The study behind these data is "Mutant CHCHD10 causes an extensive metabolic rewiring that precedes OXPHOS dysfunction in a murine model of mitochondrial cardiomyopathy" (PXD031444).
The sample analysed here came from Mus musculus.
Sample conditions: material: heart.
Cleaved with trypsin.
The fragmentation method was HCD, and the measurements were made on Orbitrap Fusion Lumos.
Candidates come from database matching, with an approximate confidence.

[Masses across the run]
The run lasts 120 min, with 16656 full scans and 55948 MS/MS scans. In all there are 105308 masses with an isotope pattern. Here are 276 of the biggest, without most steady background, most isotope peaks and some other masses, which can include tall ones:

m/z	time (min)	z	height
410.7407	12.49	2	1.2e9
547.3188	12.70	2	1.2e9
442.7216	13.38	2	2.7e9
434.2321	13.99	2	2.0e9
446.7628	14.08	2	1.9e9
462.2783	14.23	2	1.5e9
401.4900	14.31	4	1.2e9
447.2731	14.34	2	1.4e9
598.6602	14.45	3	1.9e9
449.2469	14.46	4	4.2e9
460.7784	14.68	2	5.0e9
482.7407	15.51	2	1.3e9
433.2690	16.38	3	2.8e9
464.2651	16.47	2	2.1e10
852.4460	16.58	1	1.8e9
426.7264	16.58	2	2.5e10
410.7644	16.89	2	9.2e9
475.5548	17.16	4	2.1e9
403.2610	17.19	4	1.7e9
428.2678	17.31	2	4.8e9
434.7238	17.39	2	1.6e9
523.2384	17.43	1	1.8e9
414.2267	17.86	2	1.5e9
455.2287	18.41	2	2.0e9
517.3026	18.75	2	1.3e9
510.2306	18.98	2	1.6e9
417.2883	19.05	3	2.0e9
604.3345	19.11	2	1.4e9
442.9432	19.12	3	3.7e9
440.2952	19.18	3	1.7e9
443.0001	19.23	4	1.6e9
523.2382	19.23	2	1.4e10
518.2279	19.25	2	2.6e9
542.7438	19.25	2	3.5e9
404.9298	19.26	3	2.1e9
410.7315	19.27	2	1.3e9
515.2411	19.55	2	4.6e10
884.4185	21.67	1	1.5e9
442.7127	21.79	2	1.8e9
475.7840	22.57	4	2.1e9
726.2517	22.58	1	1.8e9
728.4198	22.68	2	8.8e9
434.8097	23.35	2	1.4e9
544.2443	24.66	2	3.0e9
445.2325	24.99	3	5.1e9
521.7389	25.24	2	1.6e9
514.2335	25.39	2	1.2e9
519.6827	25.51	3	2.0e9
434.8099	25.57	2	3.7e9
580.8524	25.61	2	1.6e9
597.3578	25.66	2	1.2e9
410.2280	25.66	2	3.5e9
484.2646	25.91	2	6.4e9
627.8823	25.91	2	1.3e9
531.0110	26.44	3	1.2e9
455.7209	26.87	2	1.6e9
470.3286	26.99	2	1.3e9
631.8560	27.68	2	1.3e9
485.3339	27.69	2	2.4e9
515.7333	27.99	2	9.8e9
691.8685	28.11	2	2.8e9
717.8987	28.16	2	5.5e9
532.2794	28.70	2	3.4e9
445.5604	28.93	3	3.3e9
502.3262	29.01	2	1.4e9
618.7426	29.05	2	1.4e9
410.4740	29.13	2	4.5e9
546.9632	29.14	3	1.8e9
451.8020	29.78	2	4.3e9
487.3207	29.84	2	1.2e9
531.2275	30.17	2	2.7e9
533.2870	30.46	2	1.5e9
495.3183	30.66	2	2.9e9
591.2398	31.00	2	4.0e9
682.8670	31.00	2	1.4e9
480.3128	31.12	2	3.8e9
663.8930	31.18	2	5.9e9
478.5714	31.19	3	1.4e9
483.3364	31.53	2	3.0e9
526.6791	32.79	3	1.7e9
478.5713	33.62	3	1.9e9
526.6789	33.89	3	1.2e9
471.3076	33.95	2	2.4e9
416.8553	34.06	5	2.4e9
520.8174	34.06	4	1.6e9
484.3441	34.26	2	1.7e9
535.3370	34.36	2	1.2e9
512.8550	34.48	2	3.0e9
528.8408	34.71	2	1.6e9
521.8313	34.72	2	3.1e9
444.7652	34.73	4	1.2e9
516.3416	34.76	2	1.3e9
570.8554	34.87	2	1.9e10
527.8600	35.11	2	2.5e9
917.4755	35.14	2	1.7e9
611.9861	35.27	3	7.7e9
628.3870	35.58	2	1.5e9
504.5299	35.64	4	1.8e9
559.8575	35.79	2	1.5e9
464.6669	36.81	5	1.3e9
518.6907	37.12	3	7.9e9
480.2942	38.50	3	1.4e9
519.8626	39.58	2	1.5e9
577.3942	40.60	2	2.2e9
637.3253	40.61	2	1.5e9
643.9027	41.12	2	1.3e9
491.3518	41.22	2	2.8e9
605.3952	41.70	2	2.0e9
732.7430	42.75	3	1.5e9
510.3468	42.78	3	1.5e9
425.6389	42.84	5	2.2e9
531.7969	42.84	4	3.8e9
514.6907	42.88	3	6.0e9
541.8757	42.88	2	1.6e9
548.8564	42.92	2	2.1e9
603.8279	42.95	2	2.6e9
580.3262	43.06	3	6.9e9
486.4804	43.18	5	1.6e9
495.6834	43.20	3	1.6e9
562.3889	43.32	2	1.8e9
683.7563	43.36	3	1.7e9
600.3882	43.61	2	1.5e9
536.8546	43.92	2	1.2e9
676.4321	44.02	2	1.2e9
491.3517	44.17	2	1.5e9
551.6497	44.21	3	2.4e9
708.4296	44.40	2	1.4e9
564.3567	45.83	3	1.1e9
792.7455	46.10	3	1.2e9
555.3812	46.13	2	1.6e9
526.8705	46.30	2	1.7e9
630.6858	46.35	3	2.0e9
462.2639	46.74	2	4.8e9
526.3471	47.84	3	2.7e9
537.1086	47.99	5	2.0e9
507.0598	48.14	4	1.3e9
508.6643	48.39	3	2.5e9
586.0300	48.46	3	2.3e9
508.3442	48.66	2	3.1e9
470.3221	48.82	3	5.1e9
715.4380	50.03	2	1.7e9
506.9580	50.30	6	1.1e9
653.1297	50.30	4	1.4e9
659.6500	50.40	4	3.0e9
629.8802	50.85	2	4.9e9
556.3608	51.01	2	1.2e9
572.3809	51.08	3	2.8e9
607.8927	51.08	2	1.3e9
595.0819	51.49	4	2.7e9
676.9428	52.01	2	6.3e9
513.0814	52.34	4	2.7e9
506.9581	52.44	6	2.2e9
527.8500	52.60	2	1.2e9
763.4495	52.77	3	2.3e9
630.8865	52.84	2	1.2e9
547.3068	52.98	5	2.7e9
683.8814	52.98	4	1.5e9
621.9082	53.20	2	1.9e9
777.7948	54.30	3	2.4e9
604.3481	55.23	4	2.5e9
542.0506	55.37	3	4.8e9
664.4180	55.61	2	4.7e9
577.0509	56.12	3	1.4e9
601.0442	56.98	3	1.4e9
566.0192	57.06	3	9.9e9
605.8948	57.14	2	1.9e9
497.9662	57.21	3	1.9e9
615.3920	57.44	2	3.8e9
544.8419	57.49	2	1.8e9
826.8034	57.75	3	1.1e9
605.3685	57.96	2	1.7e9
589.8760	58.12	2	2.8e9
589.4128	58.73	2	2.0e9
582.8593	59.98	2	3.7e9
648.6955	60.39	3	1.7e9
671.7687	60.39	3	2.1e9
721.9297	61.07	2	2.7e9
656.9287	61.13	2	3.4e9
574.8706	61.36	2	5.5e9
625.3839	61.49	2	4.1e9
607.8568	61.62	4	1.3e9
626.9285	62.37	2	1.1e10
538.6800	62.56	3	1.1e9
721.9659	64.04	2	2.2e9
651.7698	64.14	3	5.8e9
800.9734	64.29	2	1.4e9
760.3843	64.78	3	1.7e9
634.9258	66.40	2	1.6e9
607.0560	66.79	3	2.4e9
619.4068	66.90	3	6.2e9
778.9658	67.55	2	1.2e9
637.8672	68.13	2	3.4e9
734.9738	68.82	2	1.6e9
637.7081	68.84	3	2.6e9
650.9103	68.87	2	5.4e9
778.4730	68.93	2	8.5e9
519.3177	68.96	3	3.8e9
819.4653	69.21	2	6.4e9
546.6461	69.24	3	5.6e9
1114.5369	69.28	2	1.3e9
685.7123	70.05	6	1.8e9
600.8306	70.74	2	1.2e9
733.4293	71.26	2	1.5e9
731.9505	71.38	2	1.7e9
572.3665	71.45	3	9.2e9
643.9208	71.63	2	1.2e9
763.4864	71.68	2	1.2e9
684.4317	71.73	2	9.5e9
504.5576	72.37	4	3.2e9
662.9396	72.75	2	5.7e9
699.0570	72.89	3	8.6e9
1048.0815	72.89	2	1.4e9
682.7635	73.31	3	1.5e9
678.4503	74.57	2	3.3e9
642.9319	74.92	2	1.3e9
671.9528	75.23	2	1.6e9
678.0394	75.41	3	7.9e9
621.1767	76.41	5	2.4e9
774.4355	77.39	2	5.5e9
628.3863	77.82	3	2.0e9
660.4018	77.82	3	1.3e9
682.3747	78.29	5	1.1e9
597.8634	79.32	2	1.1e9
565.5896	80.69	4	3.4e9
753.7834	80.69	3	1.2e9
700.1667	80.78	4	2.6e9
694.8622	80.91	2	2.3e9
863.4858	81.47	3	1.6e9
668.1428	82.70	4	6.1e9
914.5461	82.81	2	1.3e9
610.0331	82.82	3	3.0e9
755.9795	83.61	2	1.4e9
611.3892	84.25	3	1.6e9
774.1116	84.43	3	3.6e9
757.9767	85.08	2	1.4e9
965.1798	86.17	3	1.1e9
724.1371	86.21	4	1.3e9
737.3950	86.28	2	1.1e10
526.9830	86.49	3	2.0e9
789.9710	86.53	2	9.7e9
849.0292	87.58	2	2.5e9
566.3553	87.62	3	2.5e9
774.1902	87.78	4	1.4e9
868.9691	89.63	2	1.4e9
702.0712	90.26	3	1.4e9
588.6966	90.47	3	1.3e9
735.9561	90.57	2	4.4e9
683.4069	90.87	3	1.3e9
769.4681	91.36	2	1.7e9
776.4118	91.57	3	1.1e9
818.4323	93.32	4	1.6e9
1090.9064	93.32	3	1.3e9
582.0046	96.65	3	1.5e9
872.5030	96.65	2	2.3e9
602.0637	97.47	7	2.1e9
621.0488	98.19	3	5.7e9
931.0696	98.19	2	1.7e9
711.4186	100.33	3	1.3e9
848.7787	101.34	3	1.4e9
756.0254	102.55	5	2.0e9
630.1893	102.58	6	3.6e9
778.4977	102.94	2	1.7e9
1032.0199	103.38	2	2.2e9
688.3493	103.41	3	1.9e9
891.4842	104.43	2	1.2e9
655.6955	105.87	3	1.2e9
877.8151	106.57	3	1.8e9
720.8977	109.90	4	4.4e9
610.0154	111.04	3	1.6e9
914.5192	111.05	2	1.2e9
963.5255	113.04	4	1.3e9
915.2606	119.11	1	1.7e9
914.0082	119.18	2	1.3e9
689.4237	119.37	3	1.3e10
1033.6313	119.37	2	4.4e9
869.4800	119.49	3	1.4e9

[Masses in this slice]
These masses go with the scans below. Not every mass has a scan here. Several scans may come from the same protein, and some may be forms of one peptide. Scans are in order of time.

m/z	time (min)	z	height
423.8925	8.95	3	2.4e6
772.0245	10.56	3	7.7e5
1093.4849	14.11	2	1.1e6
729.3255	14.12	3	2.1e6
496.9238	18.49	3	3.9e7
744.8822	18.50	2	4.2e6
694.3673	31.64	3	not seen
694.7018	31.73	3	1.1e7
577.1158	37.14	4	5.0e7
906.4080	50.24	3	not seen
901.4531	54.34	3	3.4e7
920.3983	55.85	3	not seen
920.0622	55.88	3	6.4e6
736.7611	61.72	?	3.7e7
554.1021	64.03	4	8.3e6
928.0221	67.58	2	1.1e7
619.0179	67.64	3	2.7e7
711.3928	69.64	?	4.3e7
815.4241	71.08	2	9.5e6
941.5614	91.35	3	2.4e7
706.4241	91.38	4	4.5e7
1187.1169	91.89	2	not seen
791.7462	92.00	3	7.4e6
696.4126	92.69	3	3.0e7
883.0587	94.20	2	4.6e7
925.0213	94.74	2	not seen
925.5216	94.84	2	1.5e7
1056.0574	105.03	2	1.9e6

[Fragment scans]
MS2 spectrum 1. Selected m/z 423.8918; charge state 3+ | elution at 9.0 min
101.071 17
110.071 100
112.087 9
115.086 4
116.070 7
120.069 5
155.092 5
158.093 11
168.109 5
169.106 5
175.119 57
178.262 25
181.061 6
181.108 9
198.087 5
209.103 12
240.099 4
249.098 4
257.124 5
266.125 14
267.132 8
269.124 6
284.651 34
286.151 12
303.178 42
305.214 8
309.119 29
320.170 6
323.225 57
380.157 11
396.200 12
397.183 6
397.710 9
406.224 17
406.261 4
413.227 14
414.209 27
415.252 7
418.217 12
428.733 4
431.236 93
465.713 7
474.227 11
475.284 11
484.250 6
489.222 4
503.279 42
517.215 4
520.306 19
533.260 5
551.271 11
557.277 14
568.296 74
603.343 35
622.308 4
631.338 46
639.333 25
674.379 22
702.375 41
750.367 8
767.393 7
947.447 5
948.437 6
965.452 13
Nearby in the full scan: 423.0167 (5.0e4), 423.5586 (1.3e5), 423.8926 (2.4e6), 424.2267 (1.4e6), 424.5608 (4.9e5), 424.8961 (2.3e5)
Sequence: (tmtpro)-Q(-nh3)SQAHQQR
ID confidence: 0.50
Close rivals: (tmtpro)-QSQ(-nh3)AHQQR [0.20]; something else [0.30]
Same sequence; the site is what is uncertain.
From: Laminin subunit alpha-2 (Lama2, Q60675), if the peptide is right
Annotation (first sequence):
* 175.12 = y1
* 303.18 = y2
* 431.24 = y3
* 568.30 = y4
* 284.65 = y4++
* 639.33 = y5
* 320.17 = y5++
* 767.39 = y6
* 503.28 = b2
* 631.34 = b3
* 702.38 = b4
* 484.25 = b6++
* 158.09 = y1-NH3
* 286.15 = y2-NH3
* 413.23 = y3-H2O
* 414.21 = y3-NH3
* 551.27 = y4-NH3
* 622.31 = y5-NH3
* 750.37 = y6-NH3
* 475.28 = a2
* 603.34 = a3
* 674.38 = a4
* 418.22 = precursor-NH3+++
* 181.11 = AH-CO internal
* 209.10 = AH internal
* 257.12 = QQ internal
* 266.13 = HQ internal
* 101.07 = Q immonium
* 110.07 = H immonium
* 112.09 = R-NH3 immonium
* 305.21 = tag ion

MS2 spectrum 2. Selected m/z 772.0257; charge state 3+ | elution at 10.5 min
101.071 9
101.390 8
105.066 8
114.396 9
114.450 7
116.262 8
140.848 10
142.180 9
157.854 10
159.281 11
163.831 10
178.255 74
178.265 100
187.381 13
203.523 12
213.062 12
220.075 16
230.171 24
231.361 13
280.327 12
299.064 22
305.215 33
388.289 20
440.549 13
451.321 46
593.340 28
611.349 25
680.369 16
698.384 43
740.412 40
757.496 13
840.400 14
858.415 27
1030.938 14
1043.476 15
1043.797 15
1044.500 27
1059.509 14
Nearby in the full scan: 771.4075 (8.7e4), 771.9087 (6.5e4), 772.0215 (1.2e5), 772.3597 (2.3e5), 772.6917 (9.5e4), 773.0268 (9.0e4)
Sequence: K(tmtpro)C(cam)SC(cam)SDQTGQC(cam)SC(cam)K(tmtpro)
ID confidence: 0.95
From: Laminin subunit alpha-2 (Lama2, Q60675)
Annotation:
* 451.32 = y1
* 611.35 = y2
* 698.38 = y3
* 858.42 = y4
* 1043.48 = y6
* 593.34 = b2
* 680.37 = b3
* 840.40 = b4
* 101.07 = Q immonium
* 305.22 = tag ion

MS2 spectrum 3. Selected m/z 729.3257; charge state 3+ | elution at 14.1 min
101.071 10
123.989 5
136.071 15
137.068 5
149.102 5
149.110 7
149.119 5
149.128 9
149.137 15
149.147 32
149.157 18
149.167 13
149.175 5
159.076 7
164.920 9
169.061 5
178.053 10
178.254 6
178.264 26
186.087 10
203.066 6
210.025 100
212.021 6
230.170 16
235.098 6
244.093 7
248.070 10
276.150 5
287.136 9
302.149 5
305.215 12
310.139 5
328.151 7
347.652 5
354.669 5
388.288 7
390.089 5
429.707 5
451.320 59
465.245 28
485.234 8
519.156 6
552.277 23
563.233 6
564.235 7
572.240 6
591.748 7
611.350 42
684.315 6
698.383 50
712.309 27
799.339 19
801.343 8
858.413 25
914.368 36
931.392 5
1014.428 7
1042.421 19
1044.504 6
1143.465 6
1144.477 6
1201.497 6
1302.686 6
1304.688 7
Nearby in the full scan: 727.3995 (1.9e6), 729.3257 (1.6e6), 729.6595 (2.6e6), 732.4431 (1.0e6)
Compared with scan 2, this peptide measures about 128.10 Da lighter. The peaks in common include that scan's y1, y2, y3 and y4. Shifted by that mass: that scan's b2 to 465.25 (b1 here), b3 to 552.28 (b2 here), b4 to 712.31 (b3 here).
Sequence: (tmtpro)-C(cam)SC(cam)SDQTGQC(cam)SC(cam)K(tmtpro)
ID confidence: 0.99
From: Laminin subunit alpha-2 (Lama2, Q60675)
Annotation:
* 451.32 = y1
* 611.35 = y2
* 698.38 = y3
* 858.41 = y4
* 429.71 = y4++
* 465.25 = b1
* 552.28 = b2
* 712.31 = b3
* 799.34 = b4
* 914.37 = b5
* 1042.42 = b6
* 1143.47 = b7
* 684.32 = a3
* 1014.43 = a6
* 159.08 = TG internal
* 186.09 = GQ internal
* 203.07 = SD internal
* 244.09 = DQ internal
* 248.07 = SC(cam) internal
* 287.14 = QTG internal
* 101.07 = Q immonium
* 305.22 = tag ion
* 1144.48 = b7 isotope

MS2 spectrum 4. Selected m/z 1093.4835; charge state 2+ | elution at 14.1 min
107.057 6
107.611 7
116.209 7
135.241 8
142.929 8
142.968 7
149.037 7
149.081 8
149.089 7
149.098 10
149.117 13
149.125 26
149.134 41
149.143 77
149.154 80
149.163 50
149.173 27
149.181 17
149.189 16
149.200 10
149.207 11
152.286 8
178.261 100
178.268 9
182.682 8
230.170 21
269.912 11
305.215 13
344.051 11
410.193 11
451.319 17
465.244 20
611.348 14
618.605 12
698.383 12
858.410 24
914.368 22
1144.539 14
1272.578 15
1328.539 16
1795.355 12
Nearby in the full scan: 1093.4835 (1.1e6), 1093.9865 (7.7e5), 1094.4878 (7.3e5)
The same neutral mass as scan 3, at another charge and at about the same time. Shared peaks include that scan's b1, b5, y1, y2, y3 and y4.
Sequence: (tmtpro)-C(cam)SC(cam)SDQTGQC(cam)SC(cam)K(tmtpro)
ID confidence: 0.99
From: Laminin subunit alpha-2 (Lama2, Q60675)
Annotation:
* 451.32 = y1
* 611.35 = y2
* 698.38 = y3
* 858.41 = y4
* 1144.54 = y7
* 465.24 = b1
* 914.37 = b5
* 1328.54 = b9
* 305.22 = tag ion

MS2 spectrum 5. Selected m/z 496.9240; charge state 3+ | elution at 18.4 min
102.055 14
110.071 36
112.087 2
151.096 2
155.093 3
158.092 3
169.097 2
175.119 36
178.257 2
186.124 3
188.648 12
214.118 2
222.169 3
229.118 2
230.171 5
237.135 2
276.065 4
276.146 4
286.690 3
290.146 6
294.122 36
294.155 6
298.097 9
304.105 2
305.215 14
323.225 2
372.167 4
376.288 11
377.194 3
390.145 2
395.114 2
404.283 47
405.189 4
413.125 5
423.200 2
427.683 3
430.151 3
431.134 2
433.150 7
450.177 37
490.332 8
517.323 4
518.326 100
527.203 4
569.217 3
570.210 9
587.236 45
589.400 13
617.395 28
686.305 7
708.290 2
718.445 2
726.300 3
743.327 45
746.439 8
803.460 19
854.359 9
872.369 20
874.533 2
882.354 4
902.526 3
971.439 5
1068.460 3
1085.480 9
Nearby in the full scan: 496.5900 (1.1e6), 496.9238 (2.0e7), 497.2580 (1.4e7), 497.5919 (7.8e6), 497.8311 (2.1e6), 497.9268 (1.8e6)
Sequence: (tmtpro)-VNVEGVHC(cam)DR
ID confidence: 0.99
From: Laminin subunit alpha-2 (Lama2, Q60675)
Annotation:
* 175.12 = y1
* 290.15 = y2
* 450.18 = y3
* 587.24 = y4
* 294.12 = y4++
* 686.31 = y5
* 743.33 = y6
* 372.17 = y6++
* 872.37 = y7
* 971.44 = y8
* 1085.48 = y9
* 404.28 = b1
* 518.33 = b2
* 617.40 = b3
* 746.44 = b4
* 803.46 = b5
* 902.53 = b6
* 158.09 = y1-NH3
* 433.15 = y3-NH3
* 570.21 = y4-NH3
* 726.30 = y6-NH3
* 854.36 = y7-H2O
* 427.68 = y7-H2O++
* 1068.46 = y9-NH3
* 376.29 = a1
* 490.33 = a2
* 589.40 = a3
* 718.45 = a4
* 874.53 = a6
* 186.12 = NV-CO internal
* 214.12 = NV internal
* 229.12 = VE internal
* 237.14 = VH internal
* 276.07 = C(cam)D internal
* 294.16 = GVH internal
* 298.10 = HC(cam) internal
* 413.13 = HC(cam)D internal
* 423.20 = EGVH internal
* 102.06 = E immonium
* 110.07 = H immonium
* 112.09 = R-NH3 immonium
* 305.22 = tag ion

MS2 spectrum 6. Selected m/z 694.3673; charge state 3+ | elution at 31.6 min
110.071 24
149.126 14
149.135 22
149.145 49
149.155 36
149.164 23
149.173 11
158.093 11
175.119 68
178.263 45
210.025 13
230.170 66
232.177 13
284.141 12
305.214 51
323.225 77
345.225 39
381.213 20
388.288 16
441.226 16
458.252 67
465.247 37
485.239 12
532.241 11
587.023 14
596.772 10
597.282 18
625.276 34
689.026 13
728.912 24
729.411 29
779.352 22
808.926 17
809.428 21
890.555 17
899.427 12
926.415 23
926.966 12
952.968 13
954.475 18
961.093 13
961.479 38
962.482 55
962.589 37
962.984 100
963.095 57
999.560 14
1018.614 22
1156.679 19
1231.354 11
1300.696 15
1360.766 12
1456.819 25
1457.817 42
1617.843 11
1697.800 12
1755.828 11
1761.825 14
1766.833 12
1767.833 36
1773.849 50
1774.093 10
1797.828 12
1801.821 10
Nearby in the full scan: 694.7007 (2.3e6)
Sequence: (tmtpro)-C(cam)C(cam)PGFHQK(tmtpro)PWR
ID confidence: 0.99
From: Laminin subunit alpha-2 (Lama2, Q60675)
Annotation:
* 175.12 = y1
* 458.25 = y3
* 890.56 = y4
* 1018.61 = y5
* 1456.82 = y9
* 728.91 = y9++
* 808.93 = y10++
* 465.25 = b1
* 625.28 = b2
* 779.35 = b4
* 926.42 = b5
* 532.24 = b6++
* 158.09 = y1-NH3
* 441.23 = y3-NH3
* 597.28 = a2
* 110.07 = H immonium
* 305.21 = tag ion
* 729.41 = y9++ isotope
* 809.43 = y10++ isotope
* 1457.82 = y9 isotope

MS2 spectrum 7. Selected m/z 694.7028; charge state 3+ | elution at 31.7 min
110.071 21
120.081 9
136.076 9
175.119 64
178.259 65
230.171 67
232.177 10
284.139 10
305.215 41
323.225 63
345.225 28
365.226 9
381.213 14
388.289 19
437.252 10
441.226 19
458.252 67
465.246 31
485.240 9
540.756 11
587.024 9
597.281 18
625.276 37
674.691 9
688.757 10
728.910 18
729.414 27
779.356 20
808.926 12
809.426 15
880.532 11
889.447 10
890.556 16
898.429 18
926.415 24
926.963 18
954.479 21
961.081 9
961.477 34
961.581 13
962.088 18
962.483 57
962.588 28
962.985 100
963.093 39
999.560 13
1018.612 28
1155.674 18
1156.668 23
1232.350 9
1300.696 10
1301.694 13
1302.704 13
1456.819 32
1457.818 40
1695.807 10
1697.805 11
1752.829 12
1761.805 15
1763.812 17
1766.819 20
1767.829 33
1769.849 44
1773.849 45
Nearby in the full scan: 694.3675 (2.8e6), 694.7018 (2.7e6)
Sequence: (tmtpro)-C(cam)C(cam)PGFHQK(tmtpro)PWR picked at isotope +1
ID confidence: 0.99
From: Laminin subunit alpha-2 (Lama2, Q60675)
Annotation:
* 175.12 = y1
* 458.25 = y3
* 890.56 = y4
* 1018.61 = y5
* 1155.67 = y6
* 1456.82 = y9
* 728.91 = y9++
* 808.93 = y10++
* 465.25 = b1
* 625.28 = b2
* 779.36 = b4
* 926.42 = b5
* 441.23 = y3-NH3
* 437.25 = a1
* 597.28 = a2
* 898.43 = a5
* 110.07 = H immonium
* 120.08 = F immonium
* 305.22 = tag ion
* 729.41 = y9++ isotope
* 809.43 = y10++ isotope
* 1156.67 = y6 isotope
* 1457.82 = y9 isotope

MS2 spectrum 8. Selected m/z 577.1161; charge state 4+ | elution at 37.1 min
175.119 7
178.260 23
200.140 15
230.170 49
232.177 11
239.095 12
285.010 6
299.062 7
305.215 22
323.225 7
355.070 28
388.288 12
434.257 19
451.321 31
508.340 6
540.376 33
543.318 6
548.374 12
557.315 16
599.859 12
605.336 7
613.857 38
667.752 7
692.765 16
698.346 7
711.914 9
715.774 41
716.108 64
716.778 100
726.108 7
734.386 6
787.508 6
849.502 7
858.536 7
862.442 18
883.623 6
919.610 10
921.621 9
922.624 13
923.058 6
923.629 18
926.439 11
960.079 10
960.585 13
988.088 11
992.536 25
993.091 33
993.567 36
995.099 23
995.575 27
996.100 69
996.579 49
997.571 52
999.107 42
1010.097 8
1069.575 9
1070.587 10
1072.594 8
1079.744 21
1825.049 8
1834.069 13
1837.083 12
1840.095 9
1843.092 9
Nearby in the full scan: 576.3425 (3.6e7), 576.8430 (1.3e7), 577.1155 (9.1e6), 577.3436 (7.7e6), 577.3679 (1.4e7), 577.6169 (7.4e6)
Sequence: (tmtpro)-ESC(cam)K(tmtpro)LPVK(tmtpro)K(tmtpro)
ID confidence: 0.99
From: Beta-2-glycoprotein 1 (Apoh, Q01339)
Annotation:
* 451.32 = y1
* 883.62 = y2
* 1079.74 = y4
* 540.38 = y4++
* 434.26 = b1
* 557.32 = b4++
* 613.86 = b5++
* 711.91 = b7++
* 305.22 = tag ion

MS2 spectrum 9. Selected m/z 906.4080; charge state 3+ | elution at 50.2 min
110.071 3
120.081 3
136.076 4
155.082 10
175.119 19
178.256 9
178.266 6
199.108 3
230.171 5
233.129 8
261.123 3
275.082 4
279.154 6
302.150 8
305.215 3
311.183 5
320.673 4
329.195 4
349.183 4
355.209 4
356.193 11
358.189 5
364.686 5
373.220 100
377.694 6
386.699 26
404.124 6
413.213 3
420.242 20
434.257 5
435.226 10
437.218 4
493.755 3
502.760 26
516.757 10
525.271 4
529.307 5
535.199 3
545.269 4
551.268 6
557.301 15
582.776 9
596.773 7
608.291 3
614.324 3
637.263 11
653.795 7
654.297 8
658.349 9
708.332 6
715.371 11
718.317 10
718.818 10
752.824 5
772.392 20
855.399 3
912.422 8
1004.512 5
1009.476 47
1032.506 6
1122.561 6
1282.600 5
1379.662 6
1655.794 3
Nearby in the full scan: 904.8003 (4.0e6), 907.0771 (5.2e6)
Sequence: (tmtpro)-DHTGGPYC(cam)NEC(cam)LPGFYGDPTR
ID confidence: 0.99
From: Laminin subunit alpha-2 (Lama2, Q60675)
Annotation:
* 175.12 = y1
* 373.22 = y3
* 545.27 = y5
* 708.33 = y6
* 855.40 = y7
* 912.42 = y8
* 1009.48 = y9
* 1122.56 = y10
* 1282.60 = y11
* 420.24 = b1
* 557.30 = b2
* 279.15 = b2++
* 658.35 = b3
* 715.37 = b4
* 358.19 = b4++
* 772.39 = b5
* 386.70 = b5++
* 435.23 = b6++
* 1032.51 = b7
* 516.76 = b7++
* 596.77 = b8++
* 653.80 = b9++
* 718.32 = b10++
* 355.21 = y3-H2O
* 356.19 = y3-NH3
* 320.67 = b3-H2O++
* 349.18 = b4-H2O++
* 377.69 = b5-H2O++
* 529.31 = a2
* 1004.51 = a7
* 155.08 = GP internal
* 199.11 = PT internal
* 233.13 = PY-CO internal
* 261.12 = PY internal
* 275.08 = C(cam)N internal
* 302.15 = PGF internal
* 404.12 = C(cam)NE internal
* 535.20 = PYC(cam)N internal
* 637.26 = PGFYGD internal
* 110.07 = H immonium
* 120.08 = F immonium
* 136.08 = Y immonium
* 305.22 = tag ion
* 654.30 = b9++ isotope
* 718.82 = b10++ isotope

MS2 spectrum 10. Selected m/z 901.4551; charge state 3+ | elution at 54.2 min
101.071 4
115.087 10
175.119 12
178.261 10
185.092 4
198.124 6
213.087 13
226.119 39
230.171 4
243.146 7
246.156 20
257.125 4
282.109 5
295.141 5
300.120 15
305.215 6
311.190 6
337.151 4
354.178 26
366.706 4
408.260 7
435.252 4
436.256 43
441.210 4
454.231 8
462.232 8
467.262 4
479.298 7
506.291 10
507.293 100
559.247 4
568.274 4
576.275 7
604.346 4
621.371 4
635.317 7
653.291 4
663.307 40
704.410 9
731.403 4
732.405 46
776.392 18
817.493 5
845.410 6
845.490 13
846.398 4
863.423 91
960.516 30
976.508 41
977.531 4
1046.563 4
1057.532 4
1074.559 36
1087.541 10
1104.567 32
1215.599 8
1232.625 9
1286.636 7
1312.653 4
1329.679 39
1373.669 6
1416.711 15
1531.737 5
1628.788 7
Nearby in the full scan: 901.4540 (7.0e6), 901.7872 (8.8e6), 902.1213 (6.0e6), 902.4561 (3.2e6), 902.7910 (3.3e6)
Sequence: (tmtpro)-MAPQLDNPDSPQQISISNSEAR
ID confidence: 0.99
From: Laminin subunit alpha-2 (Lama2, Q60675)
Annotation:
* 175.12 = y1
* 246.16 = y2
* 462.23 = y4
* 576.28 = y5
* 663.31 = y6
* 776.39 = y7
* 863.42 = y8
* 976.51 = y9
* 1104.57 = y10
* 1232.63 = y11
* 1329.68 = y12
* 1416.71 = y13
* 1531.74 = y14
* 1628.79 = y15
* 436.26 = b1
* 507.29 = b2
* 604.35 = b3
* 732.41 = b4
* 845.49 = b5
* 960.52 = b6
* 1074.56 = b7
* 1286.64 = b9
* 1373.67 = b10
* 559.25 = y5-NH3
* 845.41 = y8-H2O
* 846.40 = y8-NH3
* 1087.54 = y10-NH3
* 1215.60 = y11-NH3
* 1312.65 = y12-NH3
* 1057.53 = b7-NH3
* 408.26 = a1
* 479.30 = a2
* 704.41 = a4
* 817.49 = a5
* 1046.56 = a7
* 185.09 = SP internal
* 198.12 = PQ-CO internal
* 213.09 = PD internal
* 226.12 = PQ internal
* 257.13 = QQ internal
* 282.11 = PDS-H2O internal
* 300.12 = PDS internal
* 354.18 = PQQ internal
* 441.21 = SPQQ internal
* 454.23 = PQLD internal
* 467.26 = PQQI internal
* 568.27 = PQLDN internal
* 653.29 = PDSPQQ internal
* 101.07 = Q immonium
* 305.22 = tag ion

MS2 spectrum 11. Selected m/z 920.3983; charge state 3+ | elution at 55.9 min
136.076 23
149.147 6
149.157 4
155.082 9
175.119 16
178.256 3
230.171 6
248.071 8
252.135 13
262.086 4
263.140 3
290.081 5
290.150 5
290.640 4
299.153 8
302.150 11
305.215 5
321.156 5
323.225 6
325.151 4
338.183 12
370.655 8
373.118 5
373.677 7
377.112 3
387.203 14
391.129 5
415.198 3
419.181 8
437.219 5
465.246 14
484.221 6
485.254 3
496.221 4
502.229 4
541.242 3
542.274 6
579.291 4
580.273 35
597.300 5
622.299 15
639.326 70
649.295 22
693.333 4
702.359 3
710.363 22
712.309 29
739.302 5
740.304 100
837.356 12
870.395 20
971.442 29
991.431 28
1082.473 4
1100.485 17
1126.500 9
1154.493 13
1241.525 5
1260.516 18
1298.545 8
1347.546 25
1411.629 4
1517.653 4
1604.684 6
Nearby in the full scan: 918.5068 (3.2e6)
Sequence: (tmtpro)-C(cam)DC(cam)PPGYSGLSC(cam)ETC(cam)APGFYR picked at isotope +1
ID confidence: 0.99
From: Laminin subunit alpha-2 (Lama2, Q60675)
Annotation:
* 175.12 = y1
* 338.18 = y2
* 485.25 = y3
* 542.27 = y4
* 639.33 = y5
* 710.36 = y6
* 870.40 = y7
* 971.44 = y8
* 1100.49 = y9
* 1260.52 = y10
* 1347.55 = y11
* 1517.65 = y13
* 1604.68 = y14
* 465.25 = b1
* 580.27 = b2
* 740.30 = b3
* 837.36 = b4
* 991.43 = b6
* 1154.49 = b7
* 1241.53 = b8
* 1298.55 = b9
* 1411.63 = b10
* 321.16 = y2-NH3
* 622.30 = y5-NH3
* 693.33 = y6-NH3
* 1082.47 = y9-H2O
* 712.31 = a3
* 1126.50 = a7
* 155.08 = PG internal
* 248.07 = SC(cam) internal
* 252.14 = PPG internal
* 262.09 = TC(cam) internal
* 290.08 = C(cam)E internal
* 302.15 = PGF internal
* 373.12 = DC(cam)P internal
* 377.11 = SC(cam)E internal
* 391.13 = C(cam)ET internal
* 415.20 = PPGY internal
* 502.23 = PPGYS internal
* 136.08 = Y immonium
* 305.22 = tag ion

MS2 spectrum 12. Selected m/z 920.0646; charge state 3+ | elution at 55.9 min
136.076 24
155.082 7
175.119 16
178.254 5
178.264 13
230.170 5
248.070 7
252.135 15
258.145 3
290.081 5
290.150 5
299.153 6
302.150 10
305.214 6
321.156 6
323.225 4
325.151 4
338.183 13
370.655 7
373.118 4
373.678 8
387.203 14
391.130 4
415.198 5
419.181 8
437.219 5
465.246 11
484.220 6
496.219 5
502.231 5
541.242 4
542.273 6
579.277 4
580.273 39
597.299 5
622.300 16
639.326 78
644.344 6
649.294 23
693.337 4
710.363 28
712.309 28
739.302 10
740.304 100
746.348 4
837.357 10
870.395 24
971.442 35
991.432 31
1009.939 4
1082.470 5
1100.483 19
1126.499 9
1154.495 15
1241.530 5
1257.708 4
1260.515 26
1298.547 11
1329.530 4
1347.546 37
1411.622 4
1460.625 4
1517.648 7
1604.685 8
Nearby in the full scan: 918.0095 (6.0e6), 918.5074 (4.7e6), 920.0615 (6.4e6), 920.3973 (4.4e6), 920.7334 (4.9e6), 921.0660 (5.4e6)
Sequence: (tmtpro)-C(cam)DC(cam)PPGYSGLSC(cam)ETC(cam)APGFYR
ID confidence: 0.99
From: Laminin subunit alpha-2 (Lama2, Q60675)
Annotation:
* 175.12 = y1
* 338.18 = y2
* 542.27 = y4
* 639.33 = y5
* 710.36 = y6
* 870.40 = y7
* 971.44 = y8
* 1100.48 = y9
* 1260.52 = y10
* 1347.55 = y11
* 1460.63 = y12
* 1517.65 = y13
* 1604.69 = y14
* 1009.94 = y18++
* 465.25 = b1
* 580.27 = b2
* 740.30 = b3
* 837.36 = b4
* 991.43 = b6
* 1154.50 = b7
* 1241.53 = b8
* 1298.55 = b9
* 1411.62 = b10
* 321.16 = y2-NH3
* 622.30 = y5-NH3
* 693.34 = y6-NH3
* 1082.47 = y9-H2O
* 1329.53 = y11-H2O
* 712.31 = a3
* 1126.50 = a7
* 155.08 = PG internal
* 248.07 = SC(cam) internal
* 252.14 = PPG internal
* 258.15 = SGL internal
* 290.08 = C(cam)E internal
* 302.15 = PGF internal
* 373.12 = DC(cam)P internal
* 391.13 = C(cam)ET internal
* 415.20 = PPGY internal
* 502.23 = PPGYS internal
* 136.08 = Y immonium
* 305.21 = tag ion

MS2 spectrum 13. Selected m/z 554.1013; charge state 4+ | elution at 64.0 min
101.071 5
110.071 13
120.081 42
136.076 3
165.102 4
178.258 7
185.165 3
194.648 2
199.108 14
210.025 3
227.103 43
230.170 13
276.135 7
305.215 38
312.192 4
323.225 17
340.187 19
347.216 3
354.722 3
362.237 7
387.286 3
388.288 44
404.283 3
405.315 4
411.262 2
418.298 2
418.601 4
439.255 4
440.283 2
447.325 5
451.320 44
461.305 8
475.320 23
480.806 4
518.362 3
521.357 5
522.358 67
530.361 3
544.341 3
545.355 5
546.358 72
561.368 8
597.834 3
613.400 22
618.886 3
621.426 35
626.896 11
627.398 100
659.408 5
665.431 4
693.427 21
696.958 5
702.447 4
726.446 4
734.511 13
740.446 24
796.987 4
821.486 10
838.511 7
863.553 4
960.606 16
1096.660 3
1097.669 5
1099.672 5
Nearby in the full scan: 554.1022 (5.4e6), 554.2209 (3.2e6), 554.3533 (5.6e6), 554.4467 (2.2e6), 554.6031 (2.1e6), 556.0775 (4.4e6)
Sequence: (tmtpro)-GIAFQK(tmtpro)PEIVAK(tmtpro)
ID confidence: 0.99
From: Laminin subunit alpha-2 (Lama2, Q60675)
Annotation:
* 451.32 = y1
* 522.36 = y2
* 621.43 = y3
* 734.51 = y4
* 863.55 = y5
* 960.61 = y6
* 480.81 = y6++
* 696.96 = y7++
* 362.24 = b1
* 475.32 = b2
* 546.36 = b3
* 693.43 = b4
* 821.49 = b5
* 627.40 = b6++
* 740.45 = b8++
* 796.99 = b9++
* 618.89 = b6-NH3++
* 447.33 = a2
* 518.36 = a3
* 665.43 = a4
* 199.11 = PE-CO internal
* 227.10 = PE internal
* 276.14 = FQ internal
* 340.19 = PEI internal
* 439.26 = PEIV internal
* 530.36 = K(tmtpro)P internal
* 561.37 = QK(tmtpro) internal
* 659.41 = K(tmtpro)PE internal
* 101.07 = Q immonium
* 120.08 = F immonium
* 305.22 = tag ion

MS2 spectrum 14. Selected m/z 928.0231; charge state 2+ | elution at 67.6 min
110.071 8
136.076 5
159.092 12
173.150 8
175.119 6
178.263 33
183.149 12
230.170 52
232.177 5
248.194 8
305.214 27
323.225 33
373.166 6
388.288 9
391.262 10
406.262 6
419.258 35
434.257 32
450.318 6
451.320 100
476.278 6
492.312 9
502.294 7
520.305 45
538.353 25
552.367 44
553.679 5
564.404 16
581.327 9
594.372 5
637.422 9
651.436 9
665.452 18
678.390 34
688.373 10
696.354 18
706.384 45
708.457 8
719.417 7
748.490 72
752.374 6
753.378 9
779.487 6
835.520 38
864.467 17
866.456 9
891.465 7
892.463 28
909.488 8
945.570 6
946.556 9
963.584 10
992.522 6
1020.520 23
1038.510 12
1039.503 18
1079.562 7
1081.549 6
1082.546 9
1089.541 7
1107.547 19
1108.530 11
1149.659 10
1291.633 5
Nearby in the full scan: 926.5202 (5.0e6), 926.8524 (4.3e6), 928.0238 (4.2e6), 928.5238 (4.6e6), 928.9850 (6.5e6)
Sequence: (tmtpro)-NTWWQSPSIK(tmtpro)
ID confidence: 0.99
From: Laminin subunit alpha-2 (Lama2, Q60675)
Annotation:
* 451.32 = y1
* 564.40 = y2
* 651.44 = y3
* 748.49 = y4
* 835.52 = y5
* 963.58 = y6
* 1149.66 = y7
* 419.26 = b1
* 520.31 = b2
* 706.38 = b3
* 892.46 = b4
* 1020.52 = b5
* 1107.55 = b6
* 1291.63 = b8
* 945.57 = y6-H2O
* 946.56 = y6-NH3
* 502.29 = b2-H2O
* 688.37 = b3-H2O
* 1089.54 = b6-H2O
* 391.26 = a1
* 492.31 = a2
* 678.39 = a3
* 864.47 = a4
* 992.52 = a5
* 1079.56 = a6
* 373.17 = WW internal
* 159.09 = W immonium
* 305.21 = tag ion

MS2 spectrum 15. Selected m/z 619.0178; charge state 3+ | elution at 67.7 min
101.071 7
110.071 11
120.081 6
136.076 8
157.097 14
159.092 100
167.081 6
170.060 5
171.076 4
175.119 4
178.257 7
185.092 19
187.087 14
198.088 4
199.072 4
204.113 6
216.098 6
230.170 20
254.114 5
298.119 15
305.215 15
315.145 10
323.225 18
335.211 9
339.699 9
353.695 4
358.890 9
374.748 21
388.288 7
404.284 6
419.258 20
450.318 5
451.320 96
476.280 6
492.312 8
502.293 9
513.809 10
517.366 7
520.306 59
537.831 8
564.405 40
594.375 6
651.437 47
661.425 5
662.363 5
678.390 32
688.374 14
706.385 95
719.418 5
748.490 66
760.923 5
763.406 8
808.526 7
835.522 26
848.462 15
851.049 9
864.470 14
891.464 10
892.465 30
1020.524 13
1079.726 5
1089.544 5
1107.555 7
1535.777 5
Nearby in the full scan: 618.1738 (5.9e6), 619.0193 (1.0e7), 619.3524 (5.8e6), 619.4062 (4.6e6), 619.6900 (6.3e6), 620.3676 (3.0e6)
Same neutral mass as scan 14, in a different charge state and at about the same time. Recurring here: that scan's b4, b5, b6, y1, y2, y3, y4 and y5.
Sequence: (tmtpro)-NTWWQSPSIK(tmtpro)
ID confidence: 0.99
From: Laminin subunit alpha-2 (Lama2, Q60675)
Annotation:
* 451.32 = y1
* 564.41 = y2
* 651.44 = y3
* 748.49 = y4
* 374.75 = y4++
* 835.52 = y5
* 419.26 = b1
* 520.31 = b2
* 706.39 = b3
* 892.47 = b4
* 1020.52 = b5
* 1107.56 = b6
* 502.29 = b2-H2O
* 688.37 = b3-H2O
* 1089.54 = b6-H2O
* 492.31 = a2
* 678.39 = a3
* 864.47 = a4
* 157.10 = SP-CO internal
* 167.08 = SP-H2O internal
* 185.09 = SP internal
* 198.09 = QS-H2O internal
* 216.10 = QS internal
* 315.15 = WQ internal
* 101.07 = Q immonium
* 159.09 = W immonium
* 305.22 = tag ion

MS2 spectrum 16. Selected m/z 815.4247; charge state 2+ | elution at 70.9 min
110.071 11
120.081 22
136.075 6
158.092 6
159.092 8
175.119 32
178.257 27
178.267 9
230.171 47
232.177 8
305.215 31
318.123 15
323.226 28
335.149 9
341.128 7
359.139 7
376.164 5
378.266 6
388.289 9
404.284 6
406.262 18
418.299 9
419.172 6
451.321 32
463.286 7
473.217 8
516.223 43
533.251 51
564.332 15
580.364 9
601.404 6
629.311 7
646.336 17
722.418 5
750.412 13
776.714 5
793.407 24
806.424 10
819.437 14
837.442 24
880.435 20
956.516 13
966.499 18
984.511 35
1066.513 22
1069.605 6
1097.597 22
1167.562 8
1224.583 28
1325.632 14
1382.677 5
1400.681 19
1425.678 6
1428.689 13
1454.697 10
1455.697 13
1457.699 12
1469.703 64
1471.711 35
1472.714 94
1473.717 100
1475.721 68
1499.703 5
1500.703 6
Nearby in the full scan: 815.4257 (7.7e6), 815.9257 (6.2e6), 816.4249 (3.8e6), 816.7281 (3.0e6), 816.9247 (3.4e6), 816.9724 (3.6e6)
Sequence: (tmtpro)-TGTWSFLPTC(cam)R
ID confidence: 0.99
From: Beta-2-glycoprotein 1 (Apoh, Q01339)
Annotation:
* 175.12 = y1
* 335.15 = y2
* 533.25 = y4
* 646.34 = y5
* 793.41 = y6
* 880.44 = y7
* 1066.51 = y8
* 1167.56 = y9
* 1224.58 = y10
* 406.26 = b1
* 463.29 = b2
* 564.33 = b3
* 750.41 = b4
* 837.44 = b5
* 984.51 = b6
* 1097.60 = b7
* 158.09 = y1-NH3
* 318.12 = y2-NH3
* 419.17 = y3-NH3
* 516.22 = y4-NH3
* 629.31 = y5-NH3
* 819.44 = b5-H2O
* 966.50 = b6-H2O
* 378.27 = a1
* 722.42 = a4
* 956.52 = a6
* 1069.61 = a7
* 806.42 = precursor-H2O++
* 341.13 = PTC(cam)-H2O internal
* 359.14 = PTC(cam) internal
* 120.08 = F immonium
* 159.09 = W immonium
* 305.22 = tag ion

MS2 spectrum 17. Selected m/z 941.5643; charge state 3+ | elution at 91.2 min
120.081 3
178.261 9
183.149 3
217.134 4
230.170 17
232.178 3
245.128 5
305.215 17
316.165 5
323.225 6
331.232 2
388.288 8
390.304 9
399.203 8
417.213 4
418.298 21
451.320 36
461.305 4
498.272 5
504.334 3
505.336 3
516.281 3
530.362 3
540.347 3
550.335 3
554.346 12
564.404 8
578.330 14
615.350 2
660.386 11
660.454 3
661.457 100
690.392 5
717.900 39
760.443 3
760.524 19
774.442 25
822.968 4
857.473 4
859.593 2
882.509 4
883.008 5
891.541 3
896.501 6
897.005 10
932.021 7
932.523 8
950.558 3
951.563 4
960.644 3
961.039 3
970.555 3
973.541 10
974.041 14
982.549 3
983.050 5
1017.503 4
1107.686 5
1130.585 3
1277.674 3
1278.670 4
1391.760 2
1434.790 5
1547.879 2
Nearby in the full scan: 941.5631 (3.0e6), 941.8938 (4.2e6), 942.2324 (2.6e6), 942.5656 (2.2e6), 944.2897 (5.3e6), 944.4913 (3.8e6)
Sequence: (tmtpro)-IC(cam)PK(tmtpro)PDDLPFATVVPLK(tmtpro)
ID confidence: 0.99
From: Beta-2-glycoprotein 1 (Apoh, Q01339)
Annotation:
* 451.32 = y1
* 564.40 = y2
* 661.46 = y3
* 331.23 = y3++
* 760.52 = y4
* 859.59 = y5
* 960.64 = y6
* 418.30 = b1
* 578.33 = b2
* 1107.69 = b4
* 554.35 = b4++
* 660.39 = b6++
* 1434.79 = b7
* 717.90 = b7++
* 1547.88 = b8
* 774.44 = b8++
* 822.97 = b9++
* 896.50 = b10++
* 932.02 = b11++
* 982.55 = b12++
* 973.54 = b12-H2O++
* 974.04 = b12-NH3++
* 390.30 = a1
* 550.34 = a2
* 217.13 = PF-CO internal
* 245.13 = PF internal
* 316.17 = PFA internal
* 417.21 = PFAT internal
* 516.28 = PFATV internal
* 530.36 = PK(tmtpro) internal
* 615.35 = PFATVV internal
* 690.39 = C(cam)PK(tmtpro) internal
* 857.47 = PK(tmtpro)PDD internal
* 970.56 = PK(tmtpro)PDDL internal
* 120.08 = F immonium
* 305.22 = tag ion
* 897.01 = b10++ isotope
* 932.52 = b11++ isotope
* 983.05 = b12++ isotope

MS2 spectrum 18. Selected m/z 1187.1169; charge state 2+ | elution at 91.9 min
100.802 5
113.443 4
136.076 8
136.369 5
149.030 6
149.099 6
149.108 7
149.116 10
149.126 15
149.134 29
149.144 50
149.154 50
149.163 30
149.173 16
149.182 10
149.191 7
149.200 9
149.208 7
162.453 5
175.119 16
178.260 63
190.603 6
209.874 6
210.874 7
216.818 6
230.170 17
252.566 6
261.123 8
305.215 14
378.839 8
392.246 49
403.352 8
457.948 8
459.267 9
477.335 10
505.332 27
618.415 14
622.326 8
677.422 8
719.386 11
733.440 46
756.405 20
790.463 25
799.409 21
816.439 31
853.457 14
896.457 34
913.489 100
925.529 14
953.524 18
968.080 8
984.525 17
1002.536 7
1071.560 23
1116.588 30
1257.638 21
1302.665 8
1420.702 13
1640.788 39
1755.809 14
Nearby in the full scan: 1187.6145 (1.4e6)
Sequence: (tmtpro)-SLLDGYYWSAPPPYLGNR
ID confidence: 0.99
From: Laminin subunit alpha-2 (Lama2, Q60675)
Annotation:
* 175.12 = y1
* 459.27 = y4
* 622.33 = y5
* 719.39 = y6
* 816.44 = y7
* 913.49 = y8
* 984.53 = y9
* 1071.56 = y10
* 1257.64 = y11
* 1420.70 = y12
* 1640.79 = y14
* 1755.81 = y15
* 392.25 = b1
* 505.33 = b2
* 618.42 = b3
* 733.44 = b4
* 790.46 = b5
* 953.52 = b6
* 1116.59 = b7
* 1302.67 = b8
* 799.41 = y7-NH3
* 896.46 = y8-NH3
* 477.34 = a2
* 925.53 = a6
* 261.12 = PY internal
* 136.08 = Y immonium
* 305.22 = tag ion

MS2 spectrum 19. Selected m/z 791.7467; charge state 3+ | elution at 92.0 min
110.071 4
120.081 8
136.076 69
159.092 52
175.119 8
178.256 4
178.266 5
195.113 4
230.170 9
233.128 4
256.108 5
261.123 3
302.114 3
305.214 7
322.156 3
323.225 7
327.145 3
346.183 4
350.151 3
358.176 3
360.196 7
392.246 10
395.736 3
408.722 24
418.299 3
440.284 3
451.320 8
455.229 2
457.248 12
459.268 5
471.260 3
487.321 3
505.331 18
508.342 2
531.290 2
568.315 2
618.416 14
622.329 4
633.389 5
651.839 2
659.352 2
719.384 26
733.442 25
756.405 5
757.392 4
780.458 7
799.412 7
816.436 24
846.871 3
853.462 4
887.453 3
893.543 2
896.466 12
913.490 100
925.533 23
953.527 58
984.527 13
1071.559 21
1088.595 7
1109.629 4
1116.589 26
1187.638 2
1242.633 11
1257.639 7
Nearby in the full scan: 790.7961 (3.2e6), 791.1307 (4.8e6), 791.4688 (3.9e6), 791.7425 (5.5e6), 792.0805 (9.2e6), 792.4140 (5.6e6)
The same neutral mass as scan 18, at another charge and at about the same time. The peaks in common include that scan's y4, y5, y6, y7, y8, y9, y10 and y11.
Sequence: (tmtpro)-SLLDGYYWSAPPPYLGNR
ID confidence: 0.99
From: Laminin subunit alpha-2 (Lama2, Q60675)
Annotation:
* 175.12 = y1
* 346.18 = y3
* 459.27 = y4
* 622.33 = y5
* 719.38 = y6
* 360.20 = y6++
* 816.44 = y7
* 408.72 = y7++
* 913.49 = y8
* 457.25 = y8++
* 984.53 = y9
* 1071.56 = y10
* 1257.64 = y11
* 392.25 = b1
* 505.33 = b2
* 618.42 = b3
* 733.44 = b4
* 953.53 = b6
* 1116.59 = b7
* 799.41 = y7-NH3
* 896.47 = y8-NH3
* 487.32 = b2-H2O
* 925.53 = a6
* 1088.60 = a7
* 195.11 = PP internal
* 233.13 = PY-CO internal
* 261.12 = PY internal
* 322.16 = YW-CO internal
* 350.15 = YW internal
* 358.18 = PPY internal
* 455.23 = PPPY internal
* 471.26 = PPYL internal
* 568.32 = PPPYL internal
* 136.08 = Y immonium
* 159.09 = W immonium
* 305.21 = tag ion

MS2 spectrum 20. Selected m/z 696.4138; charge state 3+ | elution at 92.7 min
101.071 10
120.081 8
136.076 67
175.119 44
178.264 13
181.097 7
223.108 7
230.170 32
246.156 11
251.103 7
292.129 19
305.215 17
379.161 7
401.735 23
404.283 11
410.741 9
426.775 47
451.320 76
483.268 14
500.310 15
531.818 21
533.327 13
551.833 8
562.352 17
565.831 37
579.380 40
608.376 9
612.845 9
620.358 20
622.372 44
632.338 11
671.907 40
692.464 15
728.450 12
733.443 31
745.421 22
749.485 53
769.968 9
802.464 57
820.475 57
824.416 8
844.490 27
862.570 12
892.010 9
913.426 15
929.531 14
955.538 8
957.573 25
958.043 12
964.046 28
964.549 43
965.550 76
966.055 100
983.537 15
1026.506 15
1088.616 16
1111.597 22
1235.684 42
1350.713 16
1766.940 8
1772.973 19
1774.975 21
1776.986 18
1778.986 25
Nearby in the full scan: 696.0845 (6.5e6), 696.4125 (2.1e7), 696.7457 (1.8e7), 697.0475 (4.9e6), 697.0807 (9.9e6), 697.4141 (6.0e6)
Sequence: (tmtpro)-K(tmtpro)DFMIVLTNLER
ID confidence: 0.99
From: Laminin subunit alpha-2 (Lama2, Q60675)
Annotation:
* 175.12 = y1
* 632.34 = y5
* 745.42 = y6
* 844.49 = y7
* 957.57 = y8
* 1088.62 = y9
* 1235.68 = y10
* 1350.71 = y11
* 426.78 = b2++
* 500.31 = b3++
* 565.83 = b4++
* 622.37 = b5++
* 671.91 = b6++
* 728.45 = b7++
* 769.97 = b8-H2O++
* 120.08 = F immonium
* 305.22 = tag ion

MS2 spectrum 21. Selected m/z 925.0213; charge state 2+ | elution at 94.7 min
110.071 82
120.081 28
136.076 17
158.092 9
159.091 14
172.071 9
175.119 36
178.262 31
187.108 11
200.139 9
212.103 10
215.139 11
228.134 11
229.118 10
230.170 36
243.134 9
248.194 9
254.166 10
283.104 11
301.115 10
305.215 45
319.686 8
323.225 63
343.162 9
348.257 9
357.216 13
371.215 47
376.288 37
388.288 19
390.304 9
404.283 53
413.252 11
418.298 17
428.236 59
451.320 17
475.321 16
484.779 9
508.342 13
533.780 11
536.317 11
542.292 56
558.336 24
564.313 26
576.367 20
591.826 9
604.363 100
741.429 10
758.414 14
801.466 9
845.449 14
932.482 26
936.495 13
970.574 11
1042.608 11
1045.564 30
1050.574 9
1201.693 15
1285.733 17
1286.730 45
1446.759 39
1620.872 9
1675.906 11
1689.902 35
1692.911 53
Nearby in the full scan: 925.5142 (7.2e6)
Sequence: (tmtpro)-VC(cam)PFAGILENGIVR
ID confidence: 0.90
From: Beta-2-glycoprotein 1 (Apoh, Q01339)
Annotation:
* 175.12 = y1
* 558.34 = y5
* 970.57 = y9
* 1285.73 = y12
* 404.28 = b1
* 564.31 = b2
* 936.50 = b6
* 158.09 = y1-NH3
* 376.29 = a1
* 536.32 = a2
* 120.08 = F immonium
* 305.22 = tag ion

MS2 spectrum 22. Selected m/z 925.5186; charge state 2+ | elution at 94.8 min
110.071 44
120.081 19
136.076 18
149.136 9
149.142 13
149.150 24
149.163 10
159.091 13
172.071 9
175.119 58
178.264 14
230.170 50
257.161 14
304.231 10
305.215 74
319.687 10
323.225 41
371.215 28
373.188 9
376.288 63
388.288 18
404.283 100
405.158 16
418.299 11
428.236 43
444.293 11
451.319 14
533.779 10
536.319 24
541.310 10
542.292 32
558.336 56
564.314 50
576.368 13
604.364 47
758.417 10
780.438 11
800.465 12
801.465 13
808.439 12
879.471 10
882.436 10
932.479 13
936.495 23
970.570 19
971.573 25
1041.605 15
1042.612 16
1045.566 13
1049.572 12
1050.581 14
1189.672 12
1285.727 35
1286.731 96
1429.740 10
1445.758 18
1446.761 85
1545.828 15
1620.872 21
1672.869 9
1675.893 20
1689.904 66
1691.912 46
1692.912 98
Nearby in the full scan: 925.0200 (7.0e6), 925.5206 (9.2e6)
Sequence: (tmtpro)-VC(cam)PFAGILENGIVR picked at isotope +1
ID confidence: 0.99
From: Beta-2-glycoprotein 1 (Apoh, Q01339)
Annotation:
* 175.12 = y1
* 444.29 = y4
* 558.34 = y5
* 800.47 = y7
* 970.57 = y9
* 1041.61 = y10
* 1285.73 = y12
* 1445.76 = y13
* 404.28 = b1
* 564.31 = b2
* 808.44 = b4
* 879.47 = b5
* 936.50 = b6
* 1049.57 = b7
* 257.16 = y2-NH3
* 541.31 = y5-NH3
* 376.29 = a1
* 536.32 = a2
* 780.44 = a4
* 373.19 = PFAG internal
* 405.16 = C(cam)PF internal
* 120.08 = F immonium
* 305.22 = tag ion
* 801.47 = y7 isotope
* 971.57 = y9 isotope
* 1042.61 = y10 isotope
* 1050.58 = b7 isotope
* 1286.73 = y12 isotope
* 1446.76 = y13 isotope

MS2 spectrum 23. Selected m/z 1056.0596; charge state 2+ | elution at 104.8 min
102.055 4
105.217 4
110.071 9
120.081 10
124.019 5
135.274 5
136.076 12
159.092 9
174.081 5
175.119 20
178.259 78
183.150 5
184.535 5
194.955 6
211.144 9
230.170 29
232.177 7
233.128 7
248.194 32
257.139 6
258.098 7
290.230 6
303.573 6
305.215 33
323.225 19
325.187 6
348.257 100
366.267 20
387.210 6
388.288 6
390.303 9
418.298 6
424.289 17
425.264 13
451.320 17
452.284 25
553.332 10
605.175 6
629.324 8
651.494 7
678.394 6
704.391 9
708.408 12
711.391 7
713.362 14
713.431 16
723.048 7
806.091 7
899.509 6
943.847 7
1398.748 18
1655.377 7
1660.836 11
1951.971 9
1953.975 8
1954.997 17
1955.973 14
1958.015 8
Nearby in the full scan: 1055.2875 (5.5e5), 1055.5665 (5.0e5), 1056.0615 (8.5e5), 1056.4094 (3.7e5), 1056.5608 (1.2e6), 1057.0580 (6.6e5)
Sequence: (tmtpro)-FTC(cam)PLTGMWPINTLR
ID confidence: 0.90
From: Beta-2-glycoprotein 1 (Apoh, Q01339)
Annotation:
* 175.12 = y1
* 713.43 = y6
* 899.51 = y7
* 1398.75 = y12
* 452.28 = b1
* 553.33 = b2
* 713.36 = b3
* 424.29 = a1
* 120.08 = F immonium
* 159.09 = W immonium
* 305.22 = tag ion

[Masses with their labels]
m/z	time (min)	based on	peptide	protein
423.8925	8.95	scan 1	(tmtpro)-Q(-nh3)SQAHQQR (uncertain)	Lama2, if the peptide is right
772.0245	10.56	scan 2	K(tmtpro)C(cam)SC(cam)SDQTGQC(cam)SC(cam)K(tmtpro)	Lama2
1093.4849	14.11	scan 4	(tmtpro)-C(cam)SC(cam)SDQTGQC(cam)SC(cam)K(tmtpro)	Lama2
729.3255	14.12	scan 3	(tmtpro)-C(cam)SC(cam)SDQTGQC(cam)SC(cam)K(tmtpro)	Lama2
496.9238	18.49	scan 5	(tmtpro)-VNVEGVHC(cam)DR	Lama2
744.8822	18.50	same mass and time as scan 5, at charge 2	(tmtpro)-VNVEGVHC(cam)DR	Lama2
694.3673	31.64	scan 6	(tmtpro)-C(cam)C(cam)PGFHQK(tmtpro)PWR	Lama2
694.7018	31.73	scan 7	(tmtpro)-C(cam)C(cam)PGFHQK(tmtpro)PWR picked at isotope +1	Lama2
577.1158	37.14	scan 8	(tmtpro)-ESC(cam)K(tmtpro)LPVK(tmtpro)K(tmtpro)	Apoh
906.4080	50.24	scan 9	(tmtpro)-DHTGGPYC(cam)NEC(cam)LPGFYGDPTR	Lama2
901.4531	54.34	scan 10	(tmtpro)-MAPQLDNPDSPQQISISNSEAR	Lama2
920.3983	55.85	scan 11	(tmtpro)-C(cam)DC(cam)PPGYSGLSC(cam)ETC(cam)APGFYR picked at isotope +1	Lama2
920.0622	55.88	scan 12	(tmtpro)-C(cam)DC(cam)PPGYSGLSC(cam)ETC(cam)APGFYR	Lama2
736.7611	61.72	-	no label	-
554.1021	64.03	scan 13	(tmtpro)-GIAFQK(tmtpro)PEIVAK(tmtpro)	Lama2
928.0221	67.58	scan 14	(tmtpro)-NTWWQSPSIK(tmtpro)	Lama2
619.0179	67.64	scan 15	(tmtpro)-NTWWQSPSIK(tmtpro)	Lama2
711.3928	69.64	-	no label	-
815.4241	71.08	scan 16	(tmtpro)-TGTWSFLPTC(cam)R	Apoh
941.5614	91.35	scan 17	(tmtpro)-IC(cam)PK(tmtpro)PDDLPFATVVPLK(tmtpro)	Apoh
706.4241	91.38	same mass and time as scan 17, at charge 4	(tmtpro)-IC(cam)PK(tmtpro)PDDLPFATVVPLK(tmtpro)	Apoh
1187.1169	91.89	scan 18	(tmtpro)-SLLDGYYWSAPPPYLGNR	Lama2
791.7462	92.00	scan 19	(tmtpro)-SLLDGYYWSAPPPYLGNR	Lama2
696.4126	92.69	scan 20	(tmtpro)-K(tmtpro)DFMIVLTNLER	Lama2
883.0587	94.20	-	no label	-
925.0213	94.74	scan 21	(tmtpro)-VC(cam)PFAGILENGIVR	Apoh
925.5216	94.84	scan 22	(tmtpro)-VC(cam)PFAGILENGIVR picked at isotope +1	Apoh
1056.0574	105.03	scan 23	(tmtpro)-FTC(cam)PLTGMWPINTLR	Apoh

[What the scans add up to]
- Scans 2, 3, 4, 5, 6, 7, 9, 10, 11, 12, 13, 14, 15, 18, 19 and 20: 11 peptides of Laminin subunit alpha-2 (Lama2, Q60675). These scans cover residues 103-112, 317-327, 550-571, 573-590, 668-679, 774-794, 1120-1143, 1205-1216 and 1376-1396 of its 3118 residues. Scan 1 may belong here too.
- Scans 8, 16, 17, 21, 22 and 23: 5 peptides of Beta-2-glycoprotein 1 (Apoh, Q01339). These scans cover residues 22-38, 64-78, 83-96 and 251-270 of its 345 residues.